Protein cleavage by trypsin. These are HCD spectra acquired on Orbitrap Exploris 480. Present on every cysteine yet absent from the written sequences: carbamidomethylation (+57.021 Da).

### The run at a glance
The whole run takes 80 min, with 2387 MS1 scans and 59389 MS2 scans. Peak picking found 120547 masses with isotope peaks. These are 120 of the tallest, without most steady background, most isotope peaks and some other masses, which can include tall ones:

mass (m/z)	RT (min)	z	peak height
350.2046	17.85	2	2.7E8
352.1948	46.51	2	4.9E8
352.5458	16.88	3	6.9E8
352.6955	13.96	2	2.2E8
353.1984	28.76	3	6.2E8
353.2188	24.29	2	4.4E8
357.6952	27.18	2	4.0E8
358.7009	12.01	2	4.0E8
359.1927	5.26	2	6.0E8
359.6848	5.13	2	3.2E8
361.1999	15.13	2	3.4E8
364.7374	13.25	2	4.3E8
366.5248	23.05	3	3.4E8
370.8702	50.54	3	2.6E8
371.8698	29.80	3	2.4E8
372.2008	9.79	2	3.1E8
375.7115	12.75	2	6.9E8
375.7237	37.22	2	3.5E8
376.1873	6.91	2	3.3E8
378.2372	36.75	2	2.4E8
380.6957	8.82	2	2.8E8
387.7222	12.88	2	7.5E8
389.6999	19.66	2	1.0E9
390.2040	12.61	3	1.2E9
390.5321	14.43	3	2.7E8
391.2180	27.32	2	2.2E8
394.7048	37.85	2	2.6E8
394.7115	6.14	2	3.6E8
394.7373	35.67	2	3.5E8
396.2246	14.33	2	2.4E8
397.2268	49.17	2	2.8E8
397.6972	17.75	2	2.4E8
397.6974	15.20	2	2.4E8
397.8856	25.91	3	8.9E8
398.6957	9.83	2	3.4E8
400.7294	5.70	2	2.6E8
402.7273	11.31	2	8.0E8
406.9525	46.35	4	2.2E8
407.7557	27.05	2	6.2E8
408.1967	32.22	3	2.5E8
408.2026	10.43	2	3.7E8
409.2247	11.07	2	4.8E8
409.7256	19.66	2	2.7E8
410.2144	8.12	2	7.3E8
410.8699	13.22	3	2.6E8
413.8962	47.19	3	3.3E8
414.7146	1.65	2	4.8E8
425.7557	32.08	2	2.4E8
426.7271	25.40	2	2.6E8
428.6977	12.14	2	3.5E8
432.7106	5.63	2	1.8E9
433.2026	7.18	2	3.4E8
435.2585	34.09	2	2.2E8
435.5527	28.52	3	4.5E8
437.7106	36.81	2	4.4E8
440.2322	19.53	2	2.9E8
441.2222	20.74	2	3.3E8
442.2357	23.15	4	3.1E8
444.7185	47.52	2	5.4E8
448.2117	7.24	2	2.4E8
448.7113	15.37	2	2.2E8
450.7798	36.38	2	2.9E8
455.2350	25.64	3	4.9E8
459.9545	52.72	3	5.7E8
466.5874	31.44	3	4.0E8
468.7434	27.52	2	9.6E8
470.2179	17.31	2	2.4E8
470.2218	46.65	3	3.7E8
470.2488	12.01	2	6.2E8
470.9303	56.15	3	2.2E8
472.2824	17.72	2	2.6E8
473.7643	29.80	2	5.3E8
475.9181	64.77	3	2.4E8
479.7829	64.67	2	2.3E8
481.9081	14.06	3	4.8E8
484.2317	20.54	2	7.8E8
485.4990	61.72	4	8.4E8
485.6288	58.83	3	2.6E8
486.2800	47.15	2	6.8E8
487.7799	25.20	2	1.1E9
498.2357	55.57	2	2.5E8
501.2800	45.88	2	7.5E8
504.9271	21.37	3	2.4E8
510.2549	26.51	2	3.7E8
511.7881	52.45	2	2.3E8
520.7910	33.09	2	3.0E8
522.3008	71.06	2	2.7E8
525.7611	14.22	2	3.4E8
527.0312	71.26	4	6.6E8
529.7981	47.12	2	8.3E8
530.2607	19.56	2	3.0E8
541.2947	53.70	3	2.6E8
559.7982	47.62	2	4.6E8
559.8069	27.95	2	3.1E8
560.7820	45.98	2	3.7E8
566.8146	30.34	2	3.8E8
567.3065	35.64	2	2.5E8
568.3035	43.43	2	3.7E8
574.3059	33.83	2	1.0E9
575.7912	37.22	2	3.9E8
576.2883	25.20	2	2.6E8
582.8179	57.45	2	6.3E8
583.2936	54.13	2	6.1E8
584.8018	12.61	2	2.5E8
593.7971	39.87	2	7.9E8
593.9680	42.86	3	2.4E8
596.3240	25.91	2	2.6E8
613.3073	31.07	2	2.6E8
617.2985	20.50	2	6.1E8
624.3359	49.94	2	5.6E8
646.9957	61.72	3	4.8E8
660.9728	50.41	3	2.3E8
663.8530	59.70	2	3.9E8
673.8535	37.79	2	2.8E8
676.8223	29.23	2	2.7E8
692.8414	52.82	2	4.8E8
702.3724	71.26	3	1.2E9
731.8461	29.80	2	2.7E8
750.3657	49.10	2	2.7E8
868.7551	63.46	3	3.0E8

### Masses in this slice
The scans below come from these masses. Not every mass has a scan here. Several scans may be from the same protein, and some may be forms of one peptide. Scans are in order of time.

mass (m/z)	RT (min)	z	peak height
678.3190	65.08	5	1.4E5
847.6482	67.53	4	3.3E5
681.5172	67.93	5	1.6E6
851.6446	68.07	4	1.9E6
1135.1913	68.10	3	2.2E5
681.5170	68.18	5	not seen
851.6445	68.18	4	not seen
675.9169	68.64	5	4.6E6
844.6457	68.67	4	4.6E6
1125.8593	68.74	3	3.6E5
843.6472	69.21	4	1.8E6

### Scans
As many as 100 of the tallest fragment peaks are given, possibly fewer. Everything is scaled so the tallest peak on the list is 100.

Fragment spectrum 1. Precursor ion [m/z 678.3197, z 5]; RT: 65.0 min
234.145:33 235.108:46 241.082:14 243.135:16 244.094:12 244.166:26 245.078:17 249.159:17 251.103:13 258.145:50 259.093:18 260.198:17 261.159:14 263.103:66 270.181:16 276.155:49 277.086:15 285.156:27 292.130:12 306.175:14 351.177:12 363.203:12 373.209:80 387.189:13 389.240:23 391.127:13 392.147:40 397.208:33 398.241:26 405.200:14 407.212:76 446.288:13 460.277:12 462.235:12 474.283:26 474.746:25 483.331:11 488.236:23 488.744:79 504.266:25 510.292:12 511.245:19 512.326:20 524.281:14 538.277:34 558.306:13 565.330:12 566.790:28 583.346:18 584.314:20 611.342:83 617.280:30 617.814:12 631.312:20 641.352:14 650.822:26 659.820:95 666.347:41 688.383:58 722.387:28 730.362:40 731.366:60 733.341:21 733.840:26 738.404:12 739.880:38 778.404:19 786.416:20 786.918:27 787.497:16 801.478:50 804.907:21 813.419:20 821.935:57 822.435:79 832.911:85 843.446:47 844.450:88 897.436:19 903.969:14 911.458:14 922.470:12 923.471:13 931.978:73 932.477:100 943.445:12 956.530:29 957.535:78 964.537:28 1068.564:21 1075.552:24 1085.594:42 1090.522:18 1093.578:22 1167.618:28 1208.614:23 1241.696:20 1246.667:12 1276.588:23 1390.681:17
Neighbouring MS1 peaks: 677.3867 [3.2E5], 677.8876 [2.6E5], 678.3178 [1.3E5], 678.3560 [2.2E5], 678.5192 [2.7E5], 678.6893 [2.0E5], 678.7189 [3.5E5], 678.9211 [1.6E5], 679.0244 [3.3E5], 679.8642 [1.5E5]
What each peak is:
GEG internal 244.094
y2-H2O 258.145
y2 276.155
b5^2+ 306.175
y3 389.240
GEGM[Oxidation] internal 391.127
b6^2+ 407.212
a4 446.288
y4 460.277
b4 474.283
b7^2+ 488.744
b8^2+ 538.277
y10^2+ 558.306
b9^2+ 566.790
a5 583.346
b5 611.342
b10^2+ 631.312
b11-H2O^2+ 650.822
b11^2+ 659.820
y12^2+ 666.347
y13-NH3^2+ 731.366
b12^2+ 733.341
b12^2+ 13C 733.840
y13^2+ 739.880
b6 813.419
y15^2+ 832.911
y16^2+ 897.436
b8 1075.552
Ranked matches:
  RAFVHW[Oxidation]YVGEGM[Oxidation]EEGEFSEAREDLAALEK | 90%

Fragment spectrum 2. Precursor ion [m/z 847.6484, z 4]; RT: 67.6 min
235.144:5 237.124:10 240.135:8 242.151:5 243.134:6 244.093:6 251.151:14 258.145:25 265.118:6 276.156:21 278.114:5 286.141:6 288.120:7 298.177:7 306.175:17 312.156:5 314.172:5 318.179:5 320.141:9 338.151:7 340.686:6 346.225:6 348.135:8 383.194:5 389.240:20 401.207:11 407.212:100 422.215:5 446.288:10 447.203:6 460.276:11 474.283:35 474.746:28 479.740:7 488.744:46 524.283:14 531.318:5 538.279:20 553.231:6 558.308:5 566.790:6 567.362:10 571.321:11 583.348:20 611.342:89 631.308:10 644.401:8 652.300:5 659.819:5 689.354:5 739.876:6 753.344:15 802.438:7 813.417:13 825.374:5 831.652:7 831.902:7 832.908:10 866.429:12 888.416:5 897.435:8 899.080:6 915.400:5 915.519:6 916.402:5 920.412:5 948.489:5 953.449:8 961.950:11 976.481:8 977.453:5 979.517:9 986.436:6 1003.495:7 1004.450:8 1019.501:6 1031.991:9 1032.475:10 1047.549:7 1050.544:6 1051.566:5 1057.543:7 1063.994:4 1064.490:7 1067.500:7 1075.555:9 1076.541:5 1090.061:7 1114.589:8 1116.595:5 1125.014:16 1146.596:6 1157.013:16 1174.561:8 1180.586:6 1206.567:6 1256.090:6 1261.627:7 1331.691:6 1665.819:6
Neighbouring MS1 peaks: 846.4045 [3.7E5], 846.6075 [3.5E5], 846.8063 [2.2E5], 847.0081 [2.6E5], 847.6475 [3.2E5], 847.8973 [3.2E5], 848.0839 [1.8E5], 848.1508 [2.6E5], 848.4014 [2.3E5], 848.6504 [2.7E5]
Same neutral mass as scan 1, at another charge, but 3 min later. Shared peaks include that scan's b11^2+, y2, y3, y4, y10^2+, y13^2+, y15^2+ and y16^2+.
What each peak is:
LE internal 243.134
GEG internal 244.093
y2-H2O 258.145
y2 276.156
VGE internal 286.141
SEA internal 288.120
b5^2+ 306.175
ALE internal 314.172
y3 389.240
b6^2+ 407.212
a4 446.288
y4 460.276
b4 474.283
b7-H2O^2+ 479.740
b7^2+ 488.744
y5 531.318
b8^2+ 538.279
y10^2+ 558.308
b9^2+ 566.790
a5 583.348
b5 611.342
b10^2+ 631.308
y6 644.401
b11^2+ 659.819
y13^2+ 739.876
b6 813.417
parent-CH4SO^4+ 831.652
parent-CH4SO^4+ 13C 831.902
y15^2+ 832.908
y16-H2O^2+ 888.416
y16^2+ 897.435
b23^3+ 915.400
a7 948.489
y17-NH3^2+ 953.449
y17^2+ 961.950
b7 976.481
a8 1047.549
b8-H2O 1057.543
y19^2+ 1063.994
y19^2+ 13C 1064.490
b8 1075.555
y21-CH4SO^2+ 1125.014
y21^2+ 1157.013
y22^2+ 1206.567
b10 1261.627
y12 1331.691
Ranked matches:
  RAFVHW[Oxidation]YVGEGM[Oxidation]EEGEFSEAREDLAALEK | 90%

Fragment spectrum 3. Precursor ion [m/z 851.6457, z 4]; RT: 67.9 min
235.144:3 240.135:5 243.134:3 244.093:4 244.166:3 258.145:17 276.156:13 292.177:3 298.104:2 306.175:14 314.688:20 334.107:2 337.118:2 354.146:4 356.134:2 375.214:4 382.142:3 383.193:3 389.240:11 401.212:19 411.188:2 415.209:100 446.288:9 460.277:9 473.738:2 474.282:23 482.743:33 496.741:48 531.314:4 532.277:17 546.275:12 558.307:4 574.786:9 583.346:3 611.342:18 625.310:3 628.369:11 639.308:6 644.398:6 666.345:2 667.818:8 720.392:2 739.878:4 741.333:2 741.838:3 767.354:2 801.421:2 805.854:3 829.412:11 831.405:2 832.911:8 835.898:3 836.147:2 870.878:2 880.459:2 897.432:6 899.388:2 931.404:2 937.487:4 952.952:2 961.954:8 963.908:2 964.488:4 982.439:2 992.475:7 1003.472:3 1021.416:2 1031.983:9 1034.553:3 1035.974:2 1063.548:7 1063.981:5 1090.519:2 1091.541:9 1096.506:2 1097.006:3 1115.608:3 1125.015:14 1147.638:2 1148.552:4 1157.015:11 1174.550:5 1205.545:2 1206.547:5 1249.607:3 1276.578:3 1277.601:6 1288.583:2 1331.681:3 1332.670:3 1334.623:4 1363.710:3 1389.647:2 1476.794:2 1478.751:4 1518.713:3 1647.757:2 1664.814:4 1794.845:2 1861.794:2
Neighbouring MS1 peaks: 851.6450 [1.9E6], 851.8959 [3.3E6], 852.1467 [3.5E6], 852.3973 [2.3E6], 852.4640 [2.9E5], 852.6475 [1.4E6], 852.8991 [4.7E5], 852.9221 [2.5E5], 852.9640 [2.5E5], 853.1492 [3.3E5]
Relative to scan 2, this peptide measures about 15.99 Da heavier. Recurring here: that scan's y12, y13^2+, y15^2+, y16^2+, y17^2+, y19^2+, y21^2+ and y22^2+. Moved by the same mass, divided by the ion's charge: scan 2's b6 to 829.412, b6^2+ to 415.209, b7 to 992.475, b7^2+ to 496.741, b8 to 1091.541.
What each peak is:
LE internal 243.134
GEG internal 244.093
y2-H2O 258.145
y2 276.156
b5^2+ 306.175
EGM[Oxidation] internal 334.107
W[Dioxidation]Y-CO internal 354.146
HW[Dioxidation] internal 356.134
b3 375.214
W[Dioxidation]Y internal 382.142
y3 389.240
b6^2+ 415.209
a4 446.288
y4 460.277
b4 474.282
b7^2+ 496.741
y5 531.314
b8^2+ 546.275
y10^2+ 558.307
b9^2+ 574.786
a5 583.346
b5 611.342
b10^2+ 639.308
y6 644.398
y12^2+ 666.345
b11^2+ 667.818
y13^2+ 739.878
b12^2+ 741.333
b12^2+ 13C 741.838
a6 801.421
b13^2+ 805.854
b6 829.412
y15^2+ 832.911
y16^2+ 897.432
y17-H2O^2+ 952.952
y17^2+ 961.954
b7 992.475
y19-CH4SO^2+ 1031.983
a8 1063.548
y19^2+ 1063.981
b8 1091.541
y10 1115.608
y21-CH4SO^2+ 1125.015
y21^2+ 1157.015
y22-CH4SO^2+ 1174.550
y22^2+ 1206.547
a10 1249.607
b10 1277.601
y12 1331.681
b11 1334.623
y13 1478.751
y15 1664.814
Ranked matches:
  RAFVHW[Dioxidation]YVGEGM[Oxidation]EEGEFSEAREDLAALEK | 90%

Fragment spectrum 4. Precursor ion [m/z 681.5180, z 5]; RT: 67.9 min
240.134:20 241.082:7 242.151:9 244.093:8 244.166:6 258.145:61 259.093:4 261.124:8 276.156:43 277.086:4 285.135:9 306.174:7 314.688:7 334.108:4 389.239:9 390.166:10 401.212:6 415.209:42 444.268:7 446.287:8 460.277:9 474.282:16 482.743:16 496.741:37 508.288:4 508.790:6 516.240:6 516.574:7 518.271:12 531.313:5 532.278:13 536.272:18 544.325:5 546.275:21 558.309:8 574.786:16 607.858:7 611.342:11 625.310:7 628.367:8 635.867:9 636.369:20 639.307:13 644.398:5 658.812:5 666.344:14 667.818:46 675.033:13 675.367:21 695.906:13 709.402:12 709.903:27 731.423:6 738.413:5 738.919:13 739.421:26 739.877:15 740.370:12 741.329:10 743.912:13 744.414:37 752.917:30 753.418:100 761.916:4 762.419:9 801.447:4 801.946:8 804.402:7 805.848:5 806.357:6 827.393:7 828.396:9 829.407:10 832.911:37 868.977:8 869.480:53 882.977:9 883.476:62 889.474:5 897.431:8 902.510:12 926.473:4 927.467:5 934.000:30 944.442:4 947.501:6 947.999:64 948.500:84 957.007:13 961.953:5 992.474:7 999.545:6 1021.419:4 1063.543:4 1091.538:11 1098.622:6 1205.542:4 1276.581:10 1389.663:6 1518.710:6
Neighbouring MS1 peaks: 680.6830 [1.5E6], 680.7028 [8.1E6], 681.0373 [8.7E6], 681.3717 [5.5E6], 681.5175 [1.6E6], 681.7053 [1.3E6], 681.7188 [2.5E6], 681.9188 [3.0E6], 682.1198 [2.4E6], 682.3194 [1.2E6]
The same neutral mass as scan 3, at another charge and at about the same time. Recurring here: scan 3's y5, y6, y10^2+, y12^2+, y13^2+, y15^2+, y16^2+ and y17^2+.
What each peak is:
GEG internal 244.093
y2-H2O 258.145
y2 276.156
b5^2+ 306.174
EGM[Oxidation] internal 334.108
y3 389.239
b6^2+ 415.209
a4 446.287
y4 460.277
b4 474.282
b7^2+ 496.741
y5 531.313
b8^2+ 546.275
y10^2+ 558.309
b9^2+ 574.786
b5 611.342
b10^2+ 639.307
y6 644.398
b11-H2O^2+ 658.812
y12^2+ 666.344
b11^2+ 667.818
y13^2+ 739.877
b12^2+ 741.329
y14^2+ 804.402
b6 829.407
y15^2+ 832.911
y16^2+ 897.431
y17^2+ 961.953
b7 992.474
a8 1063.543
b8 1091.538
Ranked matches:
  RAFVHW[Dioxidation]YVGEGM[Oxidation]EEGEFSEAREDLAALEK | 90%

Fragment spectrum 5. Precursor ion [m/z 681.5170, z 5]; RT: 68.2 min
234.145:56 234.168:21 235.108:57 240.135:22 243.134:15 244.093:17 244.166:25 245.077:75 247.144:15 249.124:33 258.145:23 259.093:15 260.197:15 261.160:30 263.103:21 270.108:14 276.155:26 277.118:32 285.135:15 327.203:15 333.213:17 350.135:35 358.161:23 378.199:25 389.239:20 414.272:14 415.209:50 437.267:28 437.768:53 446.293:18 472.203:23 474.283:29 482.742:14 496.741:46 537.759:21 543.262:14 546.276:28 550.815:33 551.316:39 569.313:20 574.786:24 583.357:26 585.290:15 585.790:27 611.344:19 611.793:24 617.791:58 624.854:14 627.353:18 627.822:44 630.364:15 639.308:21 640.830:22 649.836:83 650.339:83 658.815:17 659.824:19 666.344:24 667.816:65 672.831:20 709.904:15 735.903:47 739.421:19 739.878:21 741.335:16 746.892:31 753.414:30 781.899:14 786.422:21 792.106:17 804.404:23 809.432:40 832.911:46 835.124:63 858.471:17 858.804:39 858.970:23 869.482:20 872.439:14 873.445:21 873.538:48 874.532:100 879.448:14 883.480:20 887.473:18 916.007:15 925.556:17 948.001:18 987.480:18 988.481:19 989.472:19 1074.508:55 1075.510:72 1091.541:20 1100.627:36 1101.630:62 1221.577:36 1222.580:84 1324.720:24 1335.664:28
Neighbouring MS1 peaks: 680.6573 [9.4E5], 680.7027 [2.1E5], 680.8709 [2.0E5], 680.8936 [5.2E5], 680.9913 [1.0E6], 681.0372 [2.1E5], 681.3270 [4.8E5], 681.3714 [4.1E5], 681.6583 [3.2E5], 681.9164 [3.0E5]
Same precursor as scan 4 and at about the same time. Recurring here: scan 4's b11^2+, b12^2+, y2, y3, y12^2+, y13^2+, y14^2+ and y15^2+.
What each peak is:
y2-H2O 258.145
y2 276.155
y3 389.239
b6^2+ 415.209
b4 474.283
b7^2+ 496.741
b8-NH3^2+ 537.759
b8^2+ 546.276
b9^2+ 574.786
b5 611.344
b10^2+ 639.308
b11-H2O^2+ 658.815
y12^2+ 666.344
b11^2+ 667.816
y13^2+ 739.878
b12^2+ 741.335
y14^2+ 804.404
y15^2+ 832.911
b8-NH3 1074.508
b8-NH3 13C 1075.510
b8 1091.541
Ranked matches:
  RAFVHW[Dioxidation]YVGEGM[Oxidation]EEGEFSEAREDLAALEK | 90%

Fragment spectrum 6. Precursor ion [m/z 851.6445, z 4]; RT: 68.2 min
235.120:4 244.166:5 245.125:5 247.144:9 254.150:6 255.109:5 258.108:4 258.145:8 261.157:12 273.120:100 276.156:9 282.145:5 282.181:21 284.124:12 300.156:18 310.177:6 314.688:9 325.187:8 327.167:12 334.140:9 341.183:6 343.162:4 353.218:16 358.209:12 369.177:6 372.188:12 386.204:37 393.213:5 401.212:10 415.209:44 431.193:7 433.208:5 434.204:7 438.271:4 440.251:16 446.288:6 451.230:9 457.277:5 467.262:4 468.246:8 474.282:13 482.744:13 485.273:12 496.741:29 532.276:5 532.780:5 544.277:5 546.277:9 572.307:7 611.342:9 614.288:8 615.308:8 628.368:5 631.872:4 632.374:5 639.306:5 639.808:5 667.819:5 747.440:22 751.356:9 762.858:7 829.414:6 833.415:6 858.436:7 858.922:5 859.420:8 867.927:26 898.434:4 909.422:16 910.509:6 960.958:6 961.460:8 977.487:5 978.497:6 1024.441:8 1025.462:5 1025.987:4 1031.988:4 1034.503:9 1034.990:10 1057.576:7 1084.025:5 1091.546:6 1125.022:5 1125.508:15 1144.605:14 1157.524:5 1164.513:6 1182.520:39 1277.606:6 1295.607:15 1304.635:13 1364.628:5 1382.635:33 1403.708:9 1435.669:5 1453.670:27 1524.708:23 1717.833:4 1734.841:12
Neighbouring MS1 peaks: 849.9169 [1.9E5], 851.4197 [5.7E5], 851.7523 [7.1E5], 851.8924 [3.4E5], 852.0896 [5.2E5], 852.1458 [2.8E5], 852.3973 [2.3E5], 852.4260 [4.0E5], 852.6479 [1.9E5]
What each peak is:
y2-H2O 258.145
y2 276.156
b6^2+ 415.209
a4 446.288
b4 474.282
b7^2+ 496.741
b8^2+ 546.277
b5 611.342
b10^2+ 639.306
b10^2+ 13C 639.808
b11^2+ 667.819
b6 829.414
b8 1091.546
b10 1277.606
Ranked matches:
  RAFVHW[Dioxidation]YVGEGM[Oxidation]EEGEFSEAREDLAALEK | 40%

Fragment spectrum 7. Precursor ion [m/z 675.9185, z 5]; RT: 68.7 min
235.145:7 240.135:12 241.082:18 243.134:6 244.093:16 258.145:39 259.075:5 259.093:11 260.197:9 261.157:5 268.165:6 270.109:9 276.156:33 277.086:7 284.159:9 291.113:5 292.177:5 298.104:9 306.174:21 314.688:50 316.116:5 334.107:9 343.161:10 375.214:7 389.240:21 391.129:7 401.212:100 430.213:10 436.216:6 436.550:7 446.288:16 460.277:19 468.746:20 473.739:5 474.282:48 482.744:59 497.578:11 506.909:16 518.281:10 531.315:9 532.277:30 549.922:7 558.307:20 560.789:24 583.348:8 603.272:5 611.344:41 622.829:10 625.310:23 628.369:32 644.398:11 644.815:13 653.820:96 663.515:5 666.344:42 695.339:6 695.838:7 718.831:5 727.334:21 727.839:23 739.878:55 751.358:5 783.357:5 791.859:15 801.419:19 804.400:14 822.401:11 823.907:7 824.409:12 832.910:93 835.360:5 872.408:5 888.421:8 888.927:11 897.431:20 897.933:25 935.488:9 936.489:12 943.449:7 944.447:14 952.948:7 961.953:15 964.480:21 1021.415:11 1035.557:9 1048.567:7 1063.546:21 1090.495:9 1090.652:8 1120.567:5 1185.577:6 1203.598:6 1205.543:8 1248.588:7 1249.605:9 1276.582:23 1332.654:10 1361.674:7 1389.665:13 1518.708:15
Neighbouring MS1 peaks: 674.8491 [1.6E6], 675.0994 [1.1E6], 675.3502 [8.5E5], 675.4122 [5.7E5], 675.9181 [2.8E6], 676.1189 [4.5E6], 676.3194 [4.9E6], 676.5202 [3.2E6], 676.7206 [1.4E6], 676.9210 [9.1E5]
Relative to scan 1, the neutral mass is about 12.01 Da lighter. Shared peaks include that scan's y2, y3, y4, y10^2+, y12^2+, y13^2+, y15^2+ and y16^2+. Moved by the same mass, divided by the ion's charge: scan 1's b6 to 801.419, b6^2+ to 401.212, b7^2+ to 482.744, b8 to 1063.546, b8^2+ to 532.277.
What each peak is:
EE-H2O internal 241.082
LE internal 243.134
GEG internal 244.093
y2-H2O 258.145
M[Oxidation]E-H2O internal 259.075
EE internal 259.093
y2 276.156
M[Oxidation]E internal 277.086
EEG-H2O internal 298.104
b5^2+ 306.174
EEG internal 316.116
EGM[Oxidation] internal 334.107
VGEG internal 343.161
b3 375.214
y3 389.240
GEGM[Oxidation] internal 391.129
b6^2+ 401.212
b11^3+ 436.216
b11^3+ 13C 436.550
a4 446.288
y4 460.277
b7-H2O^2+ 473.739
b4 474.282
b7^2+ 482.744
y5 531.315
b8^2+ 532.277
y10^2+ 558.307
b9^2+ 560.789
a5 583.348
b5 611.344
y11^2+ 622.829
b10^2+ 625.310
y6 644.398
b11-H2O^2+ 644.815
b11^2+ 653.820
y12^2+ 666.344
b12-NH3^2+ 718.831
b12^2+ 727.334
b12^2+ 13C 727.839
y13^2+ 739.878
b13^2+ 791.859
b6 801.419
y14^2+ 804.400
y15-H2O^2+ 823.907
y15-H2O^2+ 13C 824.409
y15^2+ 832.910
y16-H2O^2+ 888.421
y16-NH3^2+ 888.927
y16^2+ 897.431
y16^2+ 13C 897.933
a7 936.489
y17-H2O^2+ 952.948
y17^2+ 961.953
b7 964.480
a8 1035.557
b8 1063.546
b9 1120.567
b10 1249.605
b12-CH4SO 1389.665
b13-CH4SO 1518.708
Ranked matches:
  RAFVHW[Trp->Kynurenin]YVGEGM[Oxidation]EEGEFSEAREDLAALEK | 90%

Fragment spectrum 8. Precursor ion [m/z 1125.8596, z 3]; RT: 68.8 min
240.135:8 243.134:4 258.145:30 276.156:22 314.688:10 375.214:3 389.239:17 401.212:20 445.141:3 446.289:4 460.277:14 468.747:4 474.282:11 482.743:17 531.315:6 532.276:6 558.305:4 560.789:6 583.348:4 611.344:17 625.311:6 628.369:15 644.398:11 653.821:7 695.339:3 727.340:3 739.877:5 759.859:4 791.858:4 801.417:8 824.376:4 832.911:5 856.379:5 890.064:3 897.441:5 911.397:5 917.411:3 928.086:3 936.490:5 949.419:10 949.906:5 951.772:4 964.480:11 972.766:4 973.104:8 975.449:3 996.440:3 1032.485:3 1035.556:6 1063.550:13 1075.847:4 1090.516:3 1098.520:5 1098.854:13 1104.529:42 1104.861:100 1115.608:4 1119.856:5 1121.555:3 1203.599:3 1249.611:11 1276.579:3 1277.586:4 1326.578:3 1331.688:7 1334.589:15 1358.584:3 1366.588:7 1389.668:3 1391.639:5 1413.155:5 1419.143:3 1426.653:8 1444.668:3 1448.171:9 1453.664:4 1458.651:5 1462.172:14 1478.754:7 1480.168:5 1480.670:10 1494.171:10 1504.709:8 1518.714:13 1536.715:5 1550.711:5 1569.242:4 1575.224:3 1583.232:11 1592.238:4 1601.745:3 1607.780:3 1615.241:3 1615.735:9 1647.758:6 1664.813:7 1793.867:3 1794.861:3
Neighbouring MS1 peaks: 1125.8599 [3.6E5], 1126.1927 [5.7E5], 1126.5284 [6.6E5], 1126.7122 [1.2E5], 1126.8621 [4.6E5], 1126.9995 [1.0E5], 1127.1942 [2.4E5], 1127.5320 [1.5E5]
Same neutral mass as scan 7, at another charge and at about the same time. Recurring here: scan 7's y3, y4, y5, y6, y10^2+, y13^2+, y15^2+ and y16^2+.
What each peak is:
LE internal 243.134
y2-H2O 258.145
y2 276.156
b3 375.214
y3 389.239
b6^2+ 401.212
a4 446.289
y4 460.277
b4 474.282
b7^2+ 482.743
y5 531.315
b8^2+ 532.276
y10^2+ 558.305
b9^2+ 560.789
a5 583.348
b5 611.344
b10^2+ 625.311
y6 644.398
b11^2+ 653.821
b12^2+ 727.340
y13^2+ 739.877
b13^2+ 791.858
b6 801.417
y15^2+ 832.911
b14^2+ 856.379
y16^2+ 897.441
a7 936.490
b16^2+ 949.419
b7 964.480
a8 1035.556
b8 1063.550
parent-CH4SO^3+ 1104.529
parent-CH4SO^3+ 13C 1104.861
y10 1115.608
parent-H2O^3+ 1119.856
b10 1249.611
y12 1331.688
b23^2+ 1366.588
b12-CH4SO 1389.668
b12 1453.664
b25^2+ 1458.651
y13 1478.754
b26^2+ 1494.171
b13-CH4SO 1518.714
b27^2+ 1550.711
y14 1607.780
b28^2+ 1615.241
b28^2+ 13C 1615.735
b14-CH4SO 1647.758
y15 1664.813
y16 1793.867
y16 13C 1794.861
Ranked matches:
  RAFVHW[Trp->Kynurenin]YVGEGM[Oxidation]EEGEFSEAREDLAALEK | 90%

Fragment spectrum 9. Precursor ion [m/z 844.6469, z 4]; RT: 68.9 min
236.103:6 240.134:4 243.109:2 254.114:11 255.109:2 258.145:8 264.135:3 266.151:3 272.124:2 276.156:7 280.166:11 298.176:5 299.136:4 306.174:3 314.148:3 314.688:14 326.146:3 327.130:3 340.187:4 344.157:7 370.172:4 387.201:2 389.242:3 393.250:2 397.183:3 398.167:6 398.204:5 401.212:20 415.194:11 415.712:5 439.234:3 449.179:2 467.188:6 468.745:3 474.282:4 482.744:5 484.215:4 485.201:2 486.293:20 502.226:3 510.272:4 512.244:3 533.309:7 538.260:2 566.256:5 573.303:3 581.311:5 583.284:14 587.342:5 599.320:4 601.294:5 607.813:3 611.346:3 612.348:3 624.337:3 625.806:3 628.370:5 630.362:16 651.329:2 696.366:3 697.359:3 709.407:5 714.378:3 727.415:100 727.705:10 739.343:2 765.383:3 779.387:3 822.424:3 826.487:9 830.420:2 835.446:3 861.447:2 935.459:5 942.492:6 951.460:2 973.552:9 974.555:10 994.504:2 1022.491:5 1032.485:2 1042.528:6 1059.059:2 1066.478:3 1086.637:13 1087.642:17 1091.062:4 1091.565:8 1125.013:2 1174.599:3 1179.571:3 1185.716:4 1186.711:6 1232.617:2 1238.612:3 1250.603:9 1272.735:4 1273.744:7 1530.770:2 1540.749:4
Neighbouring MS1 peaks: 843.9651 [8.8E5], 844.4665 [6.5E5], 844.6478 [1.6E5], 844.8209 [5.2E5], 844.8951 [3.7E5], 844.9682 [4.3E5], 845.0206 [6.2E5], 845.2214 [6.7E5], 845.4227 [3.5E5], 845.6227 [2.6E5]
What each peak is:
y2-H2O 258.145
y2 276.156
b5^2+ 306.174
y3 389.242
b6^2+ 401.212
b4 474.282
b7^2+ 482.744
b5 611.346
Ranked matches:
  RAFVHW[Trp->Kynurenin]YVGEGM[Oxidation]EEGEFSEAREDLAALEK | 40%

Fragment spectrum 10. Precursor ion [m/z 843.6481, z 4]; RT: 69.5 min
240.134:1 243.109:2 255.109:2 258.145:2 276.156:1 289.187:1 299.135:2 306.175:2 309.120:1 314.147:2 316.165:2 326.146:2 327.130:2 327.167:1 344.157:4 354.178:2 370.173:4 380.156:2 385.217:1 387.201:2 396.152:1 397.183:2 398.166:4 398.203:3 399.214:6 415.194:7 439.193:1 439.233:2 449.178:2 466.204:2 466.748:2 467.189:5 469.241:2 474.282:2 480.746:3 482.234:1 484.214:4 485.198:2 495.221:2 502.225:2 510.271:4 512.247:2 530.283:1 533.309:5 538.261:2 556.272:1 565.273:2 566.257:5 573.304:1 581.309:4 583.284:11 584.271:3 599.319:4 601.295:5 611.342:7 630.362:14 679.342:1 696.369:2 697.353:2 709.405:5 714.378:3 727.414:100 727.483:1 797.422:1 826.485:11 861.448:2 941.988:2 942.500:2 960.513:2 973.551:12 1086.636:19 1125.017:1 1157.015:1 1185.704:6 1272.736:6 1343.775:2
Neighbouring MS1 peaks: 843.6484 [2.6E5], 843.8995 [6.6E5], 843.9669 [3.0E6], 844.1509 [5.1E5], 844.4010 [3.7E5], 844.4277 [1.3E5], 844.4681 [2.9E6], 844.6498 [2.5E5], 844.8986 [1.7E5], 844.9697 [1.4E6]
Against scan 1, the neutral mass is about 16.00 Da lighter. Shared peaks include scan 1's b4, b5, b5^2+ and y2. Shifted by that mass, divided by the ion's charge: scan 1's b6 to 797.422, b6^2+ to 399.214, b7^2+ to 480.746, b8^2+ to 530.283.
What each peak is:
y2-H2O 258.145
y2 276.156
b5^2+ 306.175
b6^2+ 399.214
b4 474.282
b7^2+ 480.746
b8^2+ 530.283
b5 611.342
b6 797.422
y21-CH4SO^2+ 1125.017
y21^2+ 1157.015
Ranked matches:
  RAFVHWYVGEGM[Oxidation]EEGEFSEAREDLAALEK | 60%

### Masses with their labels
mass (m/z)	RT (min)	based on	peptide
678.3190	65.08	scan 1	RAFVHW[Oxidation]YVGEGM[Oxidation]EEGEFSEAREDLAALEK
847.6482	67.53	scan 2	RAFVHW[Oxidation]YVGEGM[Oxidation]EEGEFSEAREDLAALEK
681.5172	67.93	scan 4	RAFVHW[Dioxidation]YVGEGM[Oxidation]EEGEFSEAREDLAALEK
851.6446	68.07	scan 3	RAFVHW[Dioxidation]YVGEGM[Oxidation]EEGEFSEAREDLAALEK
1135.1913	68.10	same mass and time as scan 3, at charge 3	RAFVHW[Dioxidation]YVGEGM[Oxidation]EEGEFSEAREDLAALEK
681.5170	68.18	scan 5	RAFVHW[Dioxidation]YVGEGM[Oxidation]EEGEFSEAREDLAALEK
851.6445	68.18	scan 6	RAFVHW[Dioxidation]YVGEGM[Oxidation]EEGEFSEAREDLAALEK (only a guess)
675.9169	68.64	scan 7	RAFVHW[Trp->Kynurenin]YVGEGM[Oxidation]EEGEFSEAREDLAALEK
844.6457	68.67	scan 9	RAFVHW[Trp->Kynurenin]YVGEGM[Oxidation]EEGEFSEAREDLAALEK (only a guess)
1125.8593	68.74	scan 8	RAFVHW[Trp->Kynurenin]YVGEGM[Oxidation]EEGEFSEAREDLAALEK
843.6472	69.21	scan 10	RAFVHWYVGEGM[Oxidation]EEGEFSEAREDLAALEK (uncertain)